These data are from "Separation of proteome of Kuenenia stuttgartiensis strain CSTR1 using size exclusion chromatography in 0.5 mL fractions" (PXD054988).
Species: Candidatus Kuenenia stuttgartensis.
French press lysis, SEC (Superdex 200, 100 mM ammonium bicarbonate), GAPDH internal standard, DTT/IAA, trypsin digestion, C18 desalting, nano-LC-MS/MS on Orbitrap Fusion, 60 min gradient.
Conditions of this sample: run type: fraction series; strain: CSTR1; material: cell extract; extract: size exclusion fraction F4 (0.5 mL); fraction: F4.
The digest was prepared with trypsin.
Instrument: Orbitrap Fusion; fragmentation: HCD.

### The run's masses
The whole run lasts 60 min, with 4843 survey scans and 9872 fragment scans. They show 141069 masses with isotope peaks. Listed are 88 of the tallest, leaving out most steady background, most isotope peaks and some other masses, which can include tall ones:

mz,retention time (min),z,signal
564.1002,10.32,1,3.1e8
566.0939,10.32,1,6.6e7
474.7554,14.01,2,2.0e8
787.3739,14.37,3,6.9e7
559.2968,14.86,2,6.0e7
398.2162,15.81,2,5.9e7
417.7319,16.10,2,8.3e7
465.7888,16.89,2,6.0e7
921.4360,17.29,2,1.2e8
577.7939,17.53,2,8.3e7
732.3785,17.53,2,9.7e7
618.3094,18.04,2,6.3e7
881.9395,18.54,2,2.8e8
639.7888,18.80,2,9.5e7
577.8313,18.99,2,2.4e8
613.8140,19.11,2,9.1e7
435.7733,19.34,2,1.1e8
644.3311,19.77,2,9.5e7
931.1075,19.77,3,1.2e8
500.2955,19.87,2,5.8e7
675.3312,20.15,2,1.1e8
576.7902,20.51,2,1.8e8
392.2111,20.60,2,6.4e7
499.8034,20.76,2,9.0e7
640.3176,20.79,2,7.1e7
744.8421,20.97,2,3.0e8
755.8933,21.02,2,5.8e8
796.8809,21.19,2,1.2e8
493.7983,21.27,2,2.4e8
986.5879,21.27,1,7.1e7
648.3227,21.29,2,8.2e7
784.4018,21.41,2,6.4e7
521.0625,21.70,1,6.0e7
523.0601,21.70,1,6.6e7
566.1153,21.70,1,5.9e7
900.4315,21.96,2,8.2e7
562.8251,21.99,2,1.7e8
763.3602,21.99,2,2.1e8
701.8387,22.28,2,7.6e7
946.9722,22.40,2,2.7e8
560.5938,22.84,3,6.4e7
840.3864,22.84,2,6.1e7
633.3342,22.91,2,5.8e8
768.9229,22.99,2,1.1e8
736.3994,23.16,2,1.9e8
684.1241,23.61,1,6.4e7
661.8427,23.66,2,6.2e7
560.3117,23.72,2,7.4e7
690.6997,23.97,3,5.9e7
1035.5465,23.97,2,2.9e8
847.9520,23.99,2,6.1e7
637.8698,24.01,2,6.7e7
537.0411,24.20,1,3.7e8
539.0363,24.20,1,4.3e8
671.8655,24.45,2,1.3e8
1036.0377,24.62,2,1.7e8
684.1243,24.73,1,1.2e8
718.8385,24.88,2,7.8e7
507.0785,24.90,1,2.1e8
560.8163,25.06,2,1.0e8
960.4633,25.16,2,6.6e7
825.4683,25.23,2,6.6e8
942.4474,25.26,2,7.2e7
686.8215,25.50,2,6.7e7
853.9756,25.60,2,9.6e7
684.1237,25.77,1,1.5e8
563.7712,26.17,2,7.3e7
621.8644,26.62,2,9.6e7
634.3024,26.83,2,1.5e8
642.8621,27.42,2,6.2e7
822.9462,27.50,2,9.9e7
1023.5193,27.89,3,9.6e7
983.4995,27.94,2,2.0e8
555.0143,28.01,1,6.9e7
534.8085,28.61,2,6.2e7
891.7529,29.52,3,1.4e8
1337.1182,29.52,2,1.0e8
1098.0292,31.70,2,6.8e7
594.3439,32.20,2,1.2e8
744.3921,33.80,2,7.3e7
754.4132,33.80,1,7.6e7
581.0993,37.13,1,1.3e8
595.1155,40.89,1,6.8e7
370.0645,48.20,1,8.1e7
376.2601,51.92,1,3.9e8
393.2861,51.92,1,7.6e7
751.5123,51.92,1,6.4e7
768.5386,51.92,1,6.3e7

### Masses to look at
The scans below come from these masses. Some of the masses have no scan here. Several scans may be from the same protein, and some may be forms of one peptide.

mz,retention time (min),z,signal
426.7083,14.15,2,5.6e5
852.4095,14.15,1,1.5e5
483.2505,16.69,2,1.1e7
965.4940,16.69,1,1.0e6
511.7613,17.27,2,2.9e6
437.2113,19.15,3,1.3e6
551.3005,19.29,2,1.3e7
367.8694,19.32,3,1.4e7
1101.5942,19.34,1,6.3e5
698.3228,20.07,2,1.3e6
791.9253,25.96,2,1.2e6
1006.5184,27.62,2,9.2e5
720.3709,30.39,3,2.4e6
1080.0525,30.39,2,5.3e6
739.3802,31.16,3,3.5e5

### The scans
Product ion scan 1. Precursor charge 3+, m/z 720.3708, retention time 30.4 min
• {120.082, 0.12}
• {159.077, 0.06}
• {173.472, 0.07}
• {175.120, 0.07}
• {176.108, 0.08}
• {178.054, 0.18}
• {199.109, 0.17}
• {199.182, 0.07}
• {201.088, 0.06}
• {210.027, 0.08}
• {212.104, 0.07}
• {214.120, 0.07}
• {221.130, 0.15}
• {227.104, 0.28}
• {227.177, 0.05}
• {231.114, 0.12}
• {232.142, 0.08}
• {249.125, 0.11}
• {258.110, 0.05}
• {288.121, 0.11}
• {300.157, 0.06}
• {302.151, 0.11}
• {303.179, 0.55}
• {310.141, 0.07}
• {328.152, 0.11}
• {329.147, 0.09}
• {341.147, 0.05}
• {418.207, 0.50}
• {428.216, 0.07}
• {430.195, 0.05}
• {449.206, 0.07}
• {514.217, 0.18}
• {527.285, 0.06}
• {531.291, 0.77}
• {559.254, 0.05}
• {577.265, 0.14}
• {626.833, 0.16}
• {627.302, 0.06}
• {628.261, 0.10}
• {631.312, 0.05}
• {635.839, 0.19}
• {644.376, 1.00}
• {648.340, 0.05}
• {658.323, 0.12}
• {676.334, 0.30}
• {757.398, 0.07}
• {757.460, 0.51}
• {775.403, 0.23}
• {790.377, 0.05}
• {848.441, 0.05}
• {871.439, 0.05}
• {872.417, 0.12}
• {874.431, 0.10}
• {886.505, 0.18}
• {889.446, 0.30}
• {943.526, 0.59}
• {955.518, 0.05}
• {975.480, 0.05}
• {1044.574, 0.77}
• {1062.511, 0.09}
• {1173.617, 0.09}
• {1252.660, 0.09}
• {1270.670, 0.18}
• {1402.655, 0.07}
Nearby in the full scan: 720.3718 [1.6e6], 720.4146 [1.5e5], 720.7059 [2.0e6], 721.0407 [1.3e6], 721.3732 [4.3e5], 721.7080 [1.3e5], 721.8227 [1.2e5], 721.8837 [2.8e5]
Proposed peptides:
1. FTAEQVVNPETGEILLDAGR (near certain)
Source protein: DNA-directed RNA polymerase subunit beta (rpoB, Q1Q128, Kuenenia stuttgartiensis)
Peak assignments:
* 175.12 = y1
* 232.14 = y2
* 303.18 = y3
* 418.21 = y4
* 531.29 = y5
* 644.38 = y6
* 757.46 = y7
* 886.51 = y8
* 943.53 = y9
* 1044.57 = y10
* 1173.62 = y11
* 1270.67 = y12
* 635.84 = y12 2+
* 249.13 = b2
* 449.21 = b4
* 577.27 = b5
* 676.33 = b6
* 775.40 = b7
* 889.45 = b8
* 1402.66 = b13
* 1252.66 = y12-H2O
* 626.83 = y12-H2O 2+
* 231.11 = b2-H2O
* 302.15 = b3-H2O
* 559.25 = b5-H2O
* 658.32 = b6-H2O
* 757.40 = b7-H2O
* 871.44 = b8-H2O
* 872.42 = b8-NH3
* 221.13 = a2
* 648.34 = a6
* 159.08 = TG internal
* 199.11 = PE-CO internal
* 199.18 = IL-CO internal
* 201.09 = AE internal
* 212.10 = NP internal
* 214.12 = VN internal
* 227.10 = PE internal
* 227.18 = IL internal
* 258.11 = EQ internal
* 288.12 = ETG internal
* 300.16 = GEI internal
* 310.14 = PET-H2O internal
* 328.15 = PET internal
* 329.15 = AEQ internal
* 341.15 = NPE internal
* 428.22 = AEQV internal
* 430.20 = TAEQ internal
* 514.22 = PETGE internal
* 627.30 = PETGEI internal
* 120.08 = imm F

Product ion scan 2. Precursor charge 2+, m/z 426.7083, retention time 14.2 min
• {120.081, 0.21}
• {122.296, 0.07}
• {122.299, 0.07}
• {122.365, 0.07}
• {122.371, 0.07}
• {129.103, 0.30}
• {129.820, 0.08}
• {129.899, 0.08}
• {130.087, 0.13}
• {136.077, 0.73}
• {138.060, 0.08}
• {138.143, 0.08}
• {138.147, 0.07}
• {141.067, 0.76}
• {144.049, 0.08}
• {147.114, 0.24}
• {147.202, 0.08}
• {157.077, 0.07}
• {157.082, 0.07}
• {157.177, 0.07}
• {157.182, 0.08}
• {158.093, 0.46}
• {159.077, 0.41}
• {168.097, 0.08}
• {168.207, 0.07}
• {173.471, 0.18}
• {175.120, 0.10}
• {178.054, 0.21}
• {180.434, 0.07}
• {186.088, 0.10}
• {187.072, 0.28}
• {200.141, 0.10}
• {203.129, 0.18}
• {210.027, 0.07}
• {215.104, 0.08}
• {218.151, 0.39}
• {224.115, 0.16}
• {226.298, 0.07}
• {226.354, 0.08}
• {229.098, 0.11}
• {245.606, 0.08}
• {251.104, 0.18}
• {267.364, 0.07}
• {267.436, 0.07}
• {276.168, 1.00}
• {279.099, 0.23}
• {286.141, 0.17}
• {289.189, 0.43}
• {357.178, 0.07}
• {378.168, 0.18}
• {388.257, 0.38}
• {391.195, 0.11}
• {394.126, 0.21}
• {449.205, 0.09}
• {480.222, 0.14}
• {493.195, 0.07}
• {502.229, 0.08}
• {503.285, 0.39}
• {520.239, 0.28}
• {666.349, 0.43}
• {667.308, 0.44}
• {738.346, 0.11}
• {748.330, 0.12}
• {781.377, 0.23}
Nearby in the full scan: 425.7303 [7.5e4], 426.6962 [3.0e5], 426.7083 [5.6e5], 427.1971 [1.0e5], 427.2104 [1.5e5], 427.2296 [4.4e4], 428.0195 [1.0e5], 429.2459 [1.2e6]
Proposed peptides:
1. ADYDVAAK (near certain)
Source protein: DNA-directed RNA polymerase subunit beta (rpoB, Q1Q128, Kuenenia stuttgartiensis)
Peak assignments:
* 147.11 = y1
* 218.15 = y2
* 289.19 = y3
* 388.26 = y4
* 503.29 = y5
* 666.35 = y6
* 781.38 = y7
* 391.20 = y7 2+
* 187.07 = b2
* 129.10 = y1-H2O
* 130.09 = y1-NH3
* 200.14 = y2-H2O
* 159.08 = a2
* 286.14 = DVA internal
* 357.18 = DVAA internal
* 378.17 = YDV internal
* 394.13 = DYD internal
* 449.21 = YDVA internal
* 493.20 = DYDV internal
* 136.08 = imm Y

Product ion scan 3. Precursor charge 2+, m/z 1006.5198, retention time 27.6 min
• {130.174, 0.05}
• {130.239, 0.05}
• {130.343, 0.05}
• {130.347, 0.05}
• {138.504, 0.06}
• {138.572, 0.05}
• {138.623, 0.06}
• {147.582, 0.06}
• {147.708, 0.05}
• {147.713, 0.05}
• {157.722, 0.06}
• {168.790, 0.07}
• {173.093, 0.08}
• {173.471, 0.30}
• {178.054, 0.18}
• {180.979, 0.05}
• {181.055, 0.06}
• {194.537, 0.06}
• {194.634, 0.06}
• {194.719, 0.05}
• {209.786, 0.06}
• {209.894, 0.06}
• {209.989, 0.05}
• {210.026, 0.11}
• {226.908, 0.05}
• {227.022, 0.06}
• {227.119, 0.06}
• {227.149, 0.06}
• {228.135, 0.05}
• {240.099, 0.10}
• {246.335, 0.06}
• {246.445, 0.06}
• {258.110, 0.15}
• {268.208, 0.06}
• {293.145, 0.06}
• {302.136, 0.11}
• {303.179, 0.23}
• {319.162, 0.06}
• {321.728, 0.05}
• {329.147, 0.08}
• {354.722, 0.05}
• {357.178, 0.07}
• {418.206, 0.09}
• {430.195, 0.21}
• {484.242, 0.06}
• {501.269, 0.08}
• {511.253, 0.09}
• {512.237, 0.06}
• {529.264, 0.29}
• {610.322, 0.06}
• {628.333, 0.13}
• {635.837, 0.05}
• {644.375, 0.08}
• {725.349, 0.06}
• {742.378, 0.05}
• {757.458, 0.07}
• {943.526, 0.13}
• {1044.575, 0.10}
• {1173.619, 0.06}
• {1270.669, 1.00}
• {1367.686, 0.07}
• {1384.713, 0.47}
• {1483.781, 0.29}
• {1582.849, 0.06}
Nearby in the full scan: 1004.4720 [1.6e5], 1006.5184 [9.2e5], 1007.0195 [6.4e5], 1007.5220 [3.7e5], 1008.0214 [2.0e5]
Against scan 1, this peptide measures about 147.07 Da lighter. The peaks in common include scan 1's y4, y6, y7, y9, y10, y11, y12 and y12 2+. Moved by the same mass: that scan's b4 to 302.14 (b3 here), b5 to 430.20 (b4 here), b6 to 529.26 (b5 here), b7 to 628.33 (b6 here), b8 to 742.38 (b7 here).
Proposed peptides:
1. TAEQVVNPETGEILLDAGR (near certain)
Source protein: DNA-directed RNA polymerase subunit beta (rpoB, Q1Q128, Kuenenia stuttgartiensis)
Peak assignments:
* 303.18 = y3
* 418.21 = y4
* 644.38 = y6
* 757.46 = y7
* 943.53 = y9
* 1044.58 = y10
* 1173.62 = y11
* 1270.67 = y12
* 635.84 = y12 2+
* 1384.71 = y13
* 1483.78 = y14
* 1582.85 = y15
* 173.09 = b2
* 302.14 = b3
* 430.20 = b4
* 529.26 = b5
* 628.33 = b6
* 742.38 = b7
* 1367.69 = y13-NH3
* 511.25 = b5-H2O
* 512.24 = b5-NH3
* 610.32 = b6-H2O
* 725.35 = b7-NH3
* 501.27 = a5
* 228.14 = QV internal
* 240.10 = EQ-H2O internal
* 258.11 = EQ internal
* 329.15 = AEQ internal
* 357.18 = EQV internal

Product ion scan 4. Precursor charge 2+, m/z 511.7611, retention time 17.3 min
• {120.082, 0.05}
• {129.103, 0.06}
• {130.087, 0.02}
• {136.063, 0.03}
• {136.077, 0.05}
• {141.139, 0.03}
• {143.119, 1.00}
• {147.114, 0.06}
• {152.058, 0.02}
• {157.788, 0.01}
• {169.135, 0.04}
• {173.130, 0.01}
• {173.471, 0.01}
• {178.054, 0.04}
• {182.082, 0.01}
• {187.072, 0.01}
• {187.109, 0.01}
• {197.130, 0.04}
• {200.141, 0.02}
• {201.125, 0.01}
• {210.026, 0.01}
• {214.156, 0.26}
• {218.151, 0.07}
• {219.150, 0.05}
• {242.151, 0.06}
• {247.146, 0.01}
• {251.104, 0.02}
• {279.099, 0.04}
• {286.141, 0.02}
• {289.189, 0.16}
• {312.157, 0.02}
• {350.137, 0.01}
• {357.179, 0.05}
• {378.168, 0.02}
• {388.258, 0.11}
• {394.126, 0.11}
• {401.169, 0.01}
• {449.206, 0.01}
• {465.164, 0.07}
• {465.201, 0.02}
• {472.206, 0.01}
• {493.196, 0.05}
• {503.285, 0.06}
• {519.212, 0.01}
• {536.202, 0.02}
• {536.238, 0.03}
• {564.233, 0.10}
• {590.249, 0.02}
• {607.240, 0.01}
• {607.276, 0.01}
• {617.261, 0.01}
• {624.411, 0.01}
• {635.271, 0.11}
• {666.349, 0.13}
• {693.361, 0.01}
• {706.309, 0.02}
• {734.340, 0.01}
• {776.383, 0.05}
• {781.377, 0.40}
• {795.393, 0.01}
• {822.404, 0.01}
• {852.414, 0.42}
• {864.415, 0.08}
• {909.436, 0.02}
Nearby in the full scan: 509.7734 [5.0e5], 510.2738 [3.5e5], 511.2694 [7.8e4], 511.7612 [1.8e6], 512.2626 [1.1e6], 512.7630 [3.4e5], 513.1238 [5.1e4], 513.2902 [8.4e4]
Relative to scan 2, this peptide measures about 170.11 Da heavier. Shared peaks include that scan's y1, y2, y3, y4, y5, y6 and y7. Moved by the same mass: that scan's b2 to 357.18 (b3 here).
Proposed peptides:
1. (cam)-IADYDVAAK (likely)
Source protein: DNA-directed RNA polymerase subunit beta (rpoB, Q1Q128, Kuenenia stuttgartiensis), if the peptide is right
Peak assignments:
* 147.11 = y1
* 218.15 = y2
* 289.19 = y3
* 388.26 = y4
* 503.29 = y5
* 666.35 = y6
* 781.38 = y7
* 852.41 = y8
* 242.15 = b2
* 357.18 = b3
* 635.27 = b5
* 734.34 = b6
* 129.10 = y1-H2O
* 130.09 = y1-NH3
* 200.14 = y2-H2O
* 201.13 = y2-NH3
* 617.26 = b5-H2O
* 143.12 = a1
* 214.16 = a2
* 607.28 = a5
* 187.07 = AD internal
* 251.10 = DY-CO internal
* 279.10 = DY internal
* 286.14 = DVA internal
* 350.14 = ADY internal
* 378.17 = YDV internal
* 394.13 = DYD internal
* 449.21 = YDVA internal
* 465.16 = ADYD internal
* 493.20 = DYDV internal
* 136.08 = imm Y

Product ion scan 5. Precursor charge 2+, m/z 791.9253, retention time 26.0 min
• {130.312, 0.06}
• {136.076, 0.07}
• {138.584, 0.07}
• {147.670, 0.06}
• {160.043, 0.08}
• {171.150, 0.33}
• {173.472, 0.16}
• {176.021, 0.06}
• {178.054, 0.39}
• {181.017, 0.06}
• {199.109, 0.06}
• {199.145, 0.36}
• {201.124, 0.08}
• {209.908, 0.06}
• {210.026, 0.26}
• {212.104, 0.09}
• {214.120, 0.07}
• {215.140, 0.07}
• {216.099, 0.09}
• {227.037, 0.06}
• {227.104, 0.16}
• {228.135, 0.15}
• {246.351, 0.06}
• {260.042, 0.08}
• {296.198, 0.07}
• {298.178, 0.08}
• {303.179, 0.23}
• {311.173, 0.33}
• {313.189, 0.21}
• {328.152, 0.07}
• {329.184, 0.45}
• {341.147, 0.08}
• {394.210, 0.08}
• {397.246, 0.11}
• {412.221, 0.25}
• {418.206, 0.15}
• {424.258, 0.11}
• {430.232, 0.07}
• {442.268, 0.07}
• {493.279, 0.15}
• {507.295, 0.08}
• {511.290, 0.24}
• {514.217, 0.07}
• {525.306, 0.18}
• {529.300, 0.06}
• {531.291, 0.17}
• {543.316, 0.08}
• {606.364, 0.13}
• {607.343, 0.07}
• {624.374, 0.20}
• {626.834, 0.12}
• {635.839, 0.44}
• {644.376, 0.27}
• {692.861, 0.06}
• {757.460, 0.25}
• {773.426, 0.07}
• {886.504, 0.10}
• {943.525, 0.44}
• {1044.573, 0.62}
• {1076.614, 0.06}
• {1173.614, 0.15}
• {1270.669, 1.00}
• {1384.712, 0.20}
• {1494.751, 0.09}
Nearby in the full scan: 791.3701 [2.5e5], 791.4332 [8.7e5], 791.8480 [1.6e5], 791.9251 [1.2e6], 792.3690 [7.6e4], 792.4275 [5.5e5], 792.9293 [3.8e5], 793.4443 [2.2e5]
Against scan 3, the neutral mass is about 429.19 Da lighter. Shared peaks include that scan's y6, y7, y9, y10, y11, y12, y12 2+ and y13. Shifted by that mass: scan 3's b6 to 199.15 (b2 here), b7 to 313.19 (b3 here).
Proposed peptides:
1. VVNPETGEILLDAGR (near certain)
Source protein: DNA-directed RNA polymerase subunit beta (rpoB, Q1Q128, Kuenenia stuttgartiensis)
Peak assignments:
* 303.18 = y3
* 418.21 = y4
* 531.29 = y5
* 644.38 = y6
* 757.46 = y7
* 886.50 = y8
* 943.53 = y9
* 1044.57 = y10
* 1173.61 = y11
* 1270.67 = y12
* 635.84 = y12 2+
* 1384.71 = y13
* 692.86 = y13 2+
* 199.15 = b2
* 313.19 = b3
* 626.83 = y12-H2O 2+
* 171.15 = a2
* 199.11 = PE-CO internal
* 212.10 = NP internal
* 214.12 = VN internal
* 227.10 = PE internal
* 311.17 = VNP internal
* 328.15 = PET internal
* 341.15 = NPE internal
* 514.22 = PETGE internal

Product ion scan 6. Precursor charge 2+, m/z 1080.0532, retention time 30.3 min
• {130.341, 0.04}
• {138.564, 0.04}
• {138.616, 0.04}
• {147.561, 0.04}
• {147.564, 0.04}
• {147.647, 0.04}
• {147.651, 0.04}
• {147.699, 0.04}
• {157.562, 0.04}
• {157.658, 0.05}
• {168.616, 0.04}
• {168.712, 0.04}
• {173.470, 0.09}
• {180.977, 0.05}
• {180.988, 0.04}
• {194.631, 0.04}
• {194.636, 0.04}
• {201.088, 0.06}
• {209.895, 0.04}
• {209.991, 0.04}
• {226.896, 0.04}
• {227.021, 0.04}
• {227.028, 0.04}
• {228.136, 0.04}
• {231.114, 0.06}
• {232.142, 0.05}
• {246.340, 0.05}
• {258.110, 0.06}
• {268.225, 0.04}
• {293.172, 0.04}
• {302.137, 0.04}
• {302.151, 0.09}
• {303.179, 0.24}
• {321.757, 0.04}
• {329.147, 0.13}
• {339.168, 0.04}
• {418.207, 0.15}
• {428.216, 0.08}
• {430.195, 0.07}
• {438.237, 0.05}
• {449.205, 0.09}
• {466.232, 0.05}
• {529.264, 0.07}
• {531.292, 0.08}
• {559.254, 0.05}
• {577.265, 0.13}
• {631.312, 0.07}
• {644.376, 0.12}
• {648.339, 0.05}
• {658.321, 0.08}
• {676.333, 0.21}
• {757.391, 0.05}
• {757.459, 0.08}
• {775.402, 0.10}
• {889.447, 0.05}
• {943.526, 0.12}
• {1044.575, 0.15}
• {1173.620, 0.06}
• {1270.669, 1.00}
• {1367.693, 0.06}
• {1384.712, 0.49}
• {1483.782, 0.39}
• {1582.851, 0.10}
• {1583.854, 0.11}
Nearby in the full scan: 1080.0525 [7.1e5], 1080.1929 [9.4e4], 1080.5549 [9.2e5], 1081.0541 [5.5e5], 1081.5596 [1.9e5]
Same neutral mass as scan 1, at another charge and at about the same time. Recurring here: that scan's y4, y5, y6, y7, y9, y10, y11 and y12.
Proposed peptides:
1. FTAEQVVNPETGEILLDAGR (near certain)
Source protein: DNA-directed RNA polymerase subunit beta (rpoB, Q1Q128, Kuenenia stuttgartiensis)
Peak assignments:
* 232.14 = y2
* 303.18 = y3
* 418.21 = y4
* 531.29 = y5
* 644.38 = y6
* 757.46 = y7
* 943.53 = y9
* 1044.58 = y10
* 1173.62 = y11
* 1270.67 = y12
* 1384.71 = y13
* 1483.78 = y14
* 1582.85 = y15
* 449.21 = b4
* 577.27 = b5
* 676.33 = b6
* 775.40 = b7
* 889.45 = b8
* 1367.69 = y13-NH3
* 231.11 = b2-H2O
* 302.15 = b3-H2O
* 559.25 = b5-H2O
* 658.32 = b6-H2O
* 757.39 = b7-H2O
* 648.34 = a6
* 201.09 = AE internal
* 228.14 = QV internal
* 258.11 = EQ internal
* 302.14 = TAE internal
* 329.15 = AEQ internal
* 428.22 = AEQV internal
* 430.20 = TAEQ internal
* 1583.85 = y15 M+1

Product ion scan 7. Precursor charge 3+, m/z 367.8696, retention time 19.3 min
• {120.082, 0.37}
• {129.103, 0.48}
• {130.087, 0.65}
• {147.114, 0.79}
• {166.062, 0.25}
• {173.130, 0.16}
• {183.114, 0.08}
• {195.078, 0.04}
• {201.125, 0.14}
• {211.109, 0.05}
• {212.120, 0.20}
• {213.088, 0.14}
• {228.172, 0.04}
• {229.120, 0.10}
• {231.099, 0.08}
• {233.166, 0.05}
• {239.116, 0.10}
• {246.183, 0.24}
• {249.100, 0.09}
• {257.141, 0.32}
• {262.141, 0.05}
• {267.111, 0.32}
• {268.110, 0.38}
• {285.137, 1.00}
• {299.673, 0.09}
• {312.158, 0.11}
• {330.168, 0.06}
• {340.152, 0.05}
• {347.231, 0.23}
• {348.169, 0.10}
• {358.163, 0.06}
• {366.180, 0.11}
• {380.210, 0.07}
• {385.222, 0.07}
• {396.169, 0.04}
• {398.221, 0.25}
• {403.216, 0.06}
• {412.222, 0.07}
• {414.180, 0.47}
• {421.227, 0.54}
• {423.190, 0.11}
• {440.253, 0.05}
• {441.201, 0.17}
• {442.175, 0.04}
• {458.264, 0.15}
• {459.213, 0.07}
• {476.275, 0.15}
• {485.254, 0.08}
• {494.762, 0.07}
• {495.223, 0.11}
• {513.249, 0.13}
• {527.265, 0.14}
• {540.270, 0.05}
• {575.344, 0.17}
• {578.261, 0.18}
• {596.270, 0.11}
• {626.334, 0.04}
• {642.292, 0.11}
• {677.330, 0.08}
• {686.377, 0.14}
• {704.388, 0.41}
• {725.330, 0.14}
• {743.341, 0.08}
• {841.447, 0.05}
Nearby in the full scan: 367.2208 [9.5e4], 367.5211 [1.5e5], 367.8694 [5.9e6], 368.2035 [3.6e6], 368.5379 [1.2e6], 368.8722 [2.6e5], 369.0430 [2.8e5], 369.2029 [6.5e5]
Proposed peptides:
1. LFHEVETVK (near certain)
Source protein: DNA-directed RNA polymerase subunit beta (rpoB, Q1Q128, Kuenenia stuttgartiensis)
Peak assignments:
* 147.11 = y1
* 246.18 = y2
* 347.23 = y3
* 476.28 = y4
* 575.34 = y5
* 704.39 = y6
* 841.45 = y7
* 421.23 = y7 2+
* 494.76 = y8 2+
* 398.22 = b3
* 527.27 = b4
* 626.33 = b5
* 129.10 = y1-H2O
* 130.09 = y1-NH3
* 228.17 = y2-H2O
* 458.26 = y4-H2O
* 686.38 = y6-H2O
* 412.22 = y7-H2O 2+
* 380.21 = b3-H2O
* 233.17 = a2
* 173.13 = TV-CO internal
* 183.11 = TV-H2O internal
* 201.13 = TV internal
* 211.11 = EV-H2O internal
* 213.09 = ET-H2O internal
* 229.12 = EV internal
* 231.10 = ET internal
* 239.12 = HE-CO internal
* 249.10 = HE-H2O internal
* 257.14 = FH-CO internal
* 267.11 = HE internal
* 285.14 = FH internal
* 312.16 = VET-H2O internal
* 330.17 = VET internal
* 340.15 = EVE-H2O internal
* 348.17 = HEV-H2O internal
* 358.16 = EVE internal
* 366.18 = HEV internal
* 396.17 = FHE-H2O internal
* 414.18 = FHE internal
* 459.21 = EVET internal
* 495.22 = HEVE internal
* 513.25 = FHEV internal
* 120.08 = imm F

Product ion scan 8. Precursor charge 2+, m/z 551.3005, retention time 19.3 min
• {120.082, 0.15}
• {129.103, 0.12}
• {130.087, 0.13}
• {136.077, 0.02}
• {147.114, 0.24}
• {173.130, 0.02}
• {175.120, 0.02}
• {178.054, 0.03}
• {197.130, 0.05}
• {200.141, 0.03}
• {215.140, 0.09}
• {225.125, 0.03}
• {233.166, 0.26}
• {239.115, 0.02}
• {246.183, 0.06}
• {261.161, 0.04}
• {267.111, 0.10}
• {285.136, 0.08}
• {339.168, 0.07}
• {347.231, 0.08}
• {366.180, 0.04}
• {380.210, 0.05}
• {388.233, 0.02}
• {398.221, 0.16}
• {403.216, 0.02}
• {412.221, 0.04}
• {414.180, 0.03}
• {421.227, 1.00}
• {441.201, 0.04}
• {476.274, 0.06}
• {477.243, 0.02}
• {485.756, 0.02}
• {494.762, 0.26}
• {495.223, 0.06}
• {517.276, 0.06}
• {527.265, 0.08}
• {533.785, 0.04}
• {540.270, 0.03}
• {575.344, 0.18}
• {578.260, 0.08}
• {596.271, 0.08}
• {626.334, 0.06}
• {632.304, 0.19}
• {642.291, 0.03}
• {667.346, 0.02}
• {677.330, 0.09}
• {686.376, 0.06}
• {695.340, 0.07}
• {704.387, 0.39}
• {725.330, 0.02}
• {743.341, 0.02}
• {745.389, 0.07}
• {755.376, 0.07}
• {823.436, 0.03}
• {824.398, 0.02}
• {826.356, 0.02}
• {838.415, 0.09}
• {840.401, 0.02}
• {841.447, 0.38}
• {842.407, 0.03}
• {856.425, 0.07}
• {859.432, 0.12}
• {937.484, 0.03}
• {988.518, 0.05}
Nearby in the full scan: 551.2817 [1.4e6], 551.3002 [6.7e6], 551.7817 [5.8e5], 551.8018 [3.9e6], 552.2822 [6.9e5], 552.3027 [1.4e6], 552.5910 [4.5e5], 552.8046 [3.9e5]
Same neutral mass as scan 7, in a different charge state and at about the same time. Shared peaks include scan 7's y2, y3, y4, y5, y6, y7, y7 2+ and y8 2+.
Proposed peptides:
1. LFHEVETVK (near certain)
Source protein: DNA-directed RNA polymerase subunit beta (rpoB, Q1Q128, Kuenenia stuttgartiensis)
Peak assignments:
* 147.11 = y1
* 246.18 = y2
* 347.23 = y3
* 476.27 = y4
* 575.34 = y5
* 704.39 = y6
* 841.45 = y7
* 421.23 = y7 2+
* 988.52 = y8
* 494.76 = y8 2+
* 261.16 = b2
* 398.22 = b3
* 527.27 = b4
* 626.33 = b5
* 755.38 = b6
* 856.43 = b7
* 129.10 = y1-H2O
* 130.09 = y1-NH3
* 686.38 = y6-H2O
* 823.44 = y7-H2O
* 412.22 = y7-H2O 2+
* 485.76 = y8-H2O 2+
* 380.21 = b3-H2O
* 838.42 = b7-H2O
* 937.48 = b8-H2O
* 233.17 = a2
* 239.12 = HE-CO internal
* 267.11 = HE internal
* 285.14 = FH internal
* 366.18 = HEV internal
* 414.18 = FHE internal
* 495.22 = HEVE internal
* 120.08 = imm F
Likely also present: ELNIDENVR/2 at m/z 551.28, with y1 175.12, y3 388.23, y4 517.28, y5 632.30, y6 745.39, y7 859.43

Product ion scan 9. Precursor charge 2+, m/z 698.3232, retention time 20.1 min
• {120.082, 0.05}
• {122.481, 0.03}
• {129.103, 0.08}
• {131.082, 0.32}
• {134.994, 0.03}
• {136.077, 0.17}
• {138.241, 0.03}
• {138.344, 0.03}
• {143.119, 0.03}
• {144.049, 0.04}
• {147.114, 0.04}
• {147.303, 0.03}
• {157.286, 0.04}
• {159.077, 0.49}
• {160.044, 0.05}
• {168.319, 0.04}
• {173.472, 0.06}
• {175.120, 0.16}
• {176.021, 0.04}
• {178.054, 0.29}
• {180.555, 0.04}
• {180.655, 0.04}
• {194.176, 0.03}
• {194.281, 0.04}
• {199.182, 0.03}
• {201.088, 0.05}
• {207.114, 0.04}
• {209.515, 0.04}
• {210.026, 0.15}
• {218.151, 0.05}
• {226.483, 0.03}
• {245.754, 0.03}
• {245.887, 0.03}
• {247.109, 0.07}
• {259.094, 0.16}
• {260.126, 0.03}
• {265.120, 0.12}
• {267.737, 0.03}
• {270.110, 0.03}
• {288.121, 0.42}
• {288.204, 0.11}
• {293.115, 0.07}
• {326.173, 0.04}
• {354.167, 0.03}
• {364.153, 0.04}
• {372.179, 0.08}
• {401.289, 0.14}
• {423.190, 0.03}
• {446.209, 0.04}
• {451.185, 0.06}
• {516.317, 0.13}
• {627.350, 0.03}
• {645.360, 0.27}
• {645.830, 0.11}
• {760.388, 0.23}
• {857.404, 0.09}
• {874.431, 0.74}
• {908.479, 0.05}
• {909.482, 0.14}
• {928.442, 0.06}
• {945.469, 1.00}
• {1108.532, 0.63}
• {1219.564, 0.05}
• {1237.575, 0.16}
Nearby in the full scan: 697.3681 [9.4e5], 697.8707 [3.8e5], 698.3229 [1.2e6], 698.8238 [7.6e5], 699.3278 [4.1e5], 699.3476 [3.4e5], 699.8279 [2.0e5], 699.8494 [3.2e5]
Proposed peptides:
1. SAEYANDEDIIR (near certain)
Source protein: DNA-directed RNA polymerase subunit beta (rpoB, Q1Q128, Kuenenia stuttgartiensis)
Peak assignments:
* 175.12 = y1
* 288.20 = y2
* 401.29 = y3
* 516.32 = y4
* 645.36 = y5
* 760.39 = y6
* 874.43 = y7
* 945.47 = y8
* 1108.53 = y9
* 1237.58 = y10
* 159.08 = b2
* 288.12 = b3
* 451.19 = b4
* 627.35 = y5-H2O
* 857.40 = y7-NH3
* 928.44 = y8-NH3
* 1219.56 = y10-H2O
* 270.11 = b3-H2O
* 131.08 = a2
* 260.13 = a3
* 423.19 = a4
* 201.09 = AE internal
* 265.12 = EY-CO internal
* 293.12 = EY internal
* 364.15 = AEY internal
* 136.08 = imm Y

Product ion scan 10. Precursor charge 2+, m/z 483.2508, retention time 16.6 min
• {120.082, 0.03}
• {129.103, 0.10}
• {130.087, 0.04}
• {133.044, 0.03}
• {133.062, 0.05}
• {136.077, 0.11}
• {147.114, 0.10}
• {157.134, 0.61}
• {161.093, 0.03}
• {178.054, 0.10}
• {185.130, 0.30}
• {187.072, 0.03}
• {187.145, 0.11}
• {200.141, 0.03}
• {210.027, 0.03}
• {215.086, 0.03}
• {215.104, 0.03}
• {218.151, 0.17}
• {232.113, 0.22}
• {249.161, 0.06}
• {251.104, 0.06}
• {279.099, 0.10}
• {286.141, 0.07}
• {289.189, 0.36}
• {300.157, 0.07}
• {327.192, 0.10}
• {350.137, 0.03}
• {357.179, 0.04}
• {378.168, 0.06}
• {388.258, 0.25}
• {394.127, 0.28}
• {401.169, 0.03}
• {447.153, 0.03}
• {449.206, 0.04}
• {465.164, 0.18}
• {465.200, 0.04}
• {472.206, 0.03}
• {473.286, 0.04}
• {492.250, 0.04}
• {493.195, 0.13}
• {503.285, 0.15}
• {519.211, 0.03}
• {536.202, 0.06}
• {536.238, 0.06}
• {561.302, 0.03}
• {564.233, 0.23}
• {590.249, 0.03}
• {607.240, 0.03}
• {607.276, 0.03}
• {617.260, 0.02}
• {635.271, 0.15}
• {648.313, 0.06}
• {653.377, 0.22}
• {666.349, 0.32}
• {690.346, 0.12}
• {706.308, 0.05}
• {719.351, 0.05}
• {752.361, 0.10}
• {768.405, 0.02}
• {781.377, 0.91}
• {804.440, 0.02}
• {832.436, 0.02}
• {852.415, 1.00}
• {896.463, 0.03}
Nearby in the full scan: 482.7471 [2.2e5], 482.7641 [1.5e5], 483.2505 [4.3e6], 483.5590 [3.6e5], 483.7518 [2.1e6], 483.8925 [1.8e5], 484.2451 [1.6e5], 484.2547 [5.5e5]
Compared with scan 2, the neutral mass is about 113.09 Da heavier. Recurring here: that scan's y1, y2, y3, y4, y5, y6 and y7. Moved by the same mass: that scan's b2 to 300.16 (b3 here).
Proposed peptides:
1. IADYDVAAK (near certain)
Source protein: DNA-directed RNA polymerase subunit beta (rpoB, Q1Q128, Kuenenia stuttgartiensis)
Peak assignments:
* 147.11 = y1
* 218.15 = y2
* 289.19 = y3
* 388.26 = y4
* 503.29 = y5
* 666.35 = y6
* 781.38 = y7
* 852.42 = y8
* 185.13 = b2
* 300.16 = b3
* 129.10 = y1-H2O
* 130.09 = y1-NH3
* 200.14 = y2-H2O
* 157.13 = a2
* 187.07 = AD internal
* 215.10 = DV internal
* 251.10 = DY-CO internal
* 279.10 = DY internal
* 286.14 = DVA internal
* 350.14 = ADY internal
* 357.18 = DVAA internal
* 378.17 = YDV internal
* 394.13 = DYD internal
* 449.21 = YDVA internal
* 465.16 = ADYD internal
* 493.20 = DYDV internal
* 136.08 = imm Y

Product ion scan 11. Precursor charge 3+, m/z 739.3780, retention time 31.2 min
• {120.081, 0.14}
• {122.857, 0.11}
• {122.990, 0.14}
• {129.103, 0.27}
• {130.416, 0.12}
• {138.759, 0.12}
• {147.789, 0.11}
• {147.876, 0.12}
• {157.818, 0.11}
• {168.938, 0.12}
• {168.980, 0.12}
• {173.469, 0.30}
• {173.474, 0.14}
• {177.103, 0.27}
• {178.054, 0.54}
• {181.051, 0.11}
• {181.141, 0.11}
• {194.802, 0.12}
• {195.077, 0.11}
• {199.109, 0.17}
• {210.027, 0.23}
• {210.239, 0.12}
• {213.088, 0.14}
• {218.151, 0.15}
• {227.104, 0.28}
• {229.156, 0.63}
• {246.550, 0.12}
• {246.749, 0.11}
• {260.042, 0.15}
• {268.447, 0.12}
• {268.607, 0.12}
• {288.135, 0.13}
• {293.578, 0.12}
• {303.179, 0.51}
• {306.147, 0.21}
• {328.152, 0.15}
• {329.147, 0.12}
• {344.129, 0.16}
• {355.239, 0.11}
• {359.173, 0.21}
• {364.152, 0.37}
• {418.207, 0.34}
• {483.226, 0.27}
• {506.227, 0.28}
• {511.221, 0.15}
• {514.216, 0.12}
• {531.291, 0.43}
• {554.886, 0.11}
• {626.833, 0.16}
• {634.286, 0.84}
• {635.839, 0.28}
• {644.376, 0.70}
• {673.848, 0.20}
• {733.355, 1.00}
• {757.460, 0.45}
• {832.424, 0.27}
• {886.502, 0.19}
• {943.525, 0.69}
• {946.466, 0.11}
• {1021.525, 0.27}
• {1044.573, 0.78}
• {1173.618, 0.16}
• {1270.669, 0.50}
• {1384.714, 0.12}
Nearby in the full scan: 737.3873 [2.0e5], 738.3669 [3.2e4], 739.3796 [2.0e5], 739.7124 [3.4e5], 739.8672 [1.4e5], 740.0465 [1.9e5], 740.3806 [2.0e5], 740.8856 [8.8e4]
Relative to scan 6, the neutral mass is about 57.02 Da heavier. The peaks in common include scan 6's y5, y6, y7, y9, y10, y11, y12 and y13. Moved by the same mass: that scan's b4 to 506.23, b5 to 634.29, b6 to 733.36, b7 to 832.42, b8 to 946.47.
Proposed peptides:
1. (cam)-FTAEQVVNPETGEILLDAGR (likely)
Source protein: DNA-directed RNA polymerase subunit beta (rpoB, Q1Q128, Kuenenia stuttgartiensis), if the peptide is right
Peak assignments:
* 303.18 = y3
* 418.21 = y4
* 531.29 = y5
* 644.38 = y6
* 757.46 = y7
* 886.50 = y8
* 943.53 = y9
* 1044.57 = y10
* 1173.62 = y11
* 1270.67 = y12
* 635.84 = y12 2+
* 1384.71 = y13
* 306.15 = b2
* 506.23 = b4
* 634.29 = b5
* 733.36 = b6
* 832.42 = b7
* 946.47 = b8
* 626.83 = y12-H2O 2+
* 288.14 = b2-H2O
* 359.17 = b3-H2O
* 177.10 = a1
* 199.11 = PE-CO internal
* 227.10 = PE internal
* 328.15 = PET internal
* 329.15 = AEQ internal
* 514.22 = PETGE internal
* 120.08 = imm F

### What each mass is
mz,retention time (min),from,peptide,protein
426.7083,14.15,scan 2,ADYDVAAK,rpoB
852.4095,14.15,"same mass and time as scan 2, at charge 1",ADYDVAAK,rpoB
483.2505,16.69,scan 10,IADYDVAAK,rpoB
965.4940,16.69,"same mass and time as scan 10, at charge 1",IADYDVAAK,rpoB
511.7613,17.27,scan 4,(cam)-IADYDVAAK (uncertain),"rpoB, if the peptide is right"
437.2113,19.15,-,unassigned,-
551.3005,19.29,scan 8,LFHEVETVK,rpoB
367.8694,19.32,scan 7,LFHEVETVK,rpoB
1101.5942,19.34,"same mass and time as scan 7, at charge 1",LFHEVETVK,rpoB
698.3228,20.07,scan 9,SAEYANDEDIIR,rpoB
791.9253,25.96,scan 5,VVNPETGEILLDAGR,rpoB
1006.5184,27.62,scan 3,TAEQVVNPETGEILLDAGR,rpoB
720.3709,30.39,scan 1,FTAEQVVNPETGEILLDAGR,rpoB
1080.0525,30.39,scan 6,FTAEQVVNPETGEILLDAGR,rpoB
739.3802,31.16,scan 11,(cam)-FTAEQVVNPETGEILLDAGR (uncertain),"rpoB, if the peptide is right"

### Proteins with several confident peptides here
- Scans 1, 2, 3, 5, 6, 7, 8, 9 and 10: 7 peptides of DNA-directed RNA polymerase subunit beta (rpoB, Q1Q128, Kuenenia stuttgartiensis). These scans cover residues 195-224 and 229-248 of its 1230 residues. Scans 4 and 11 may belong here too.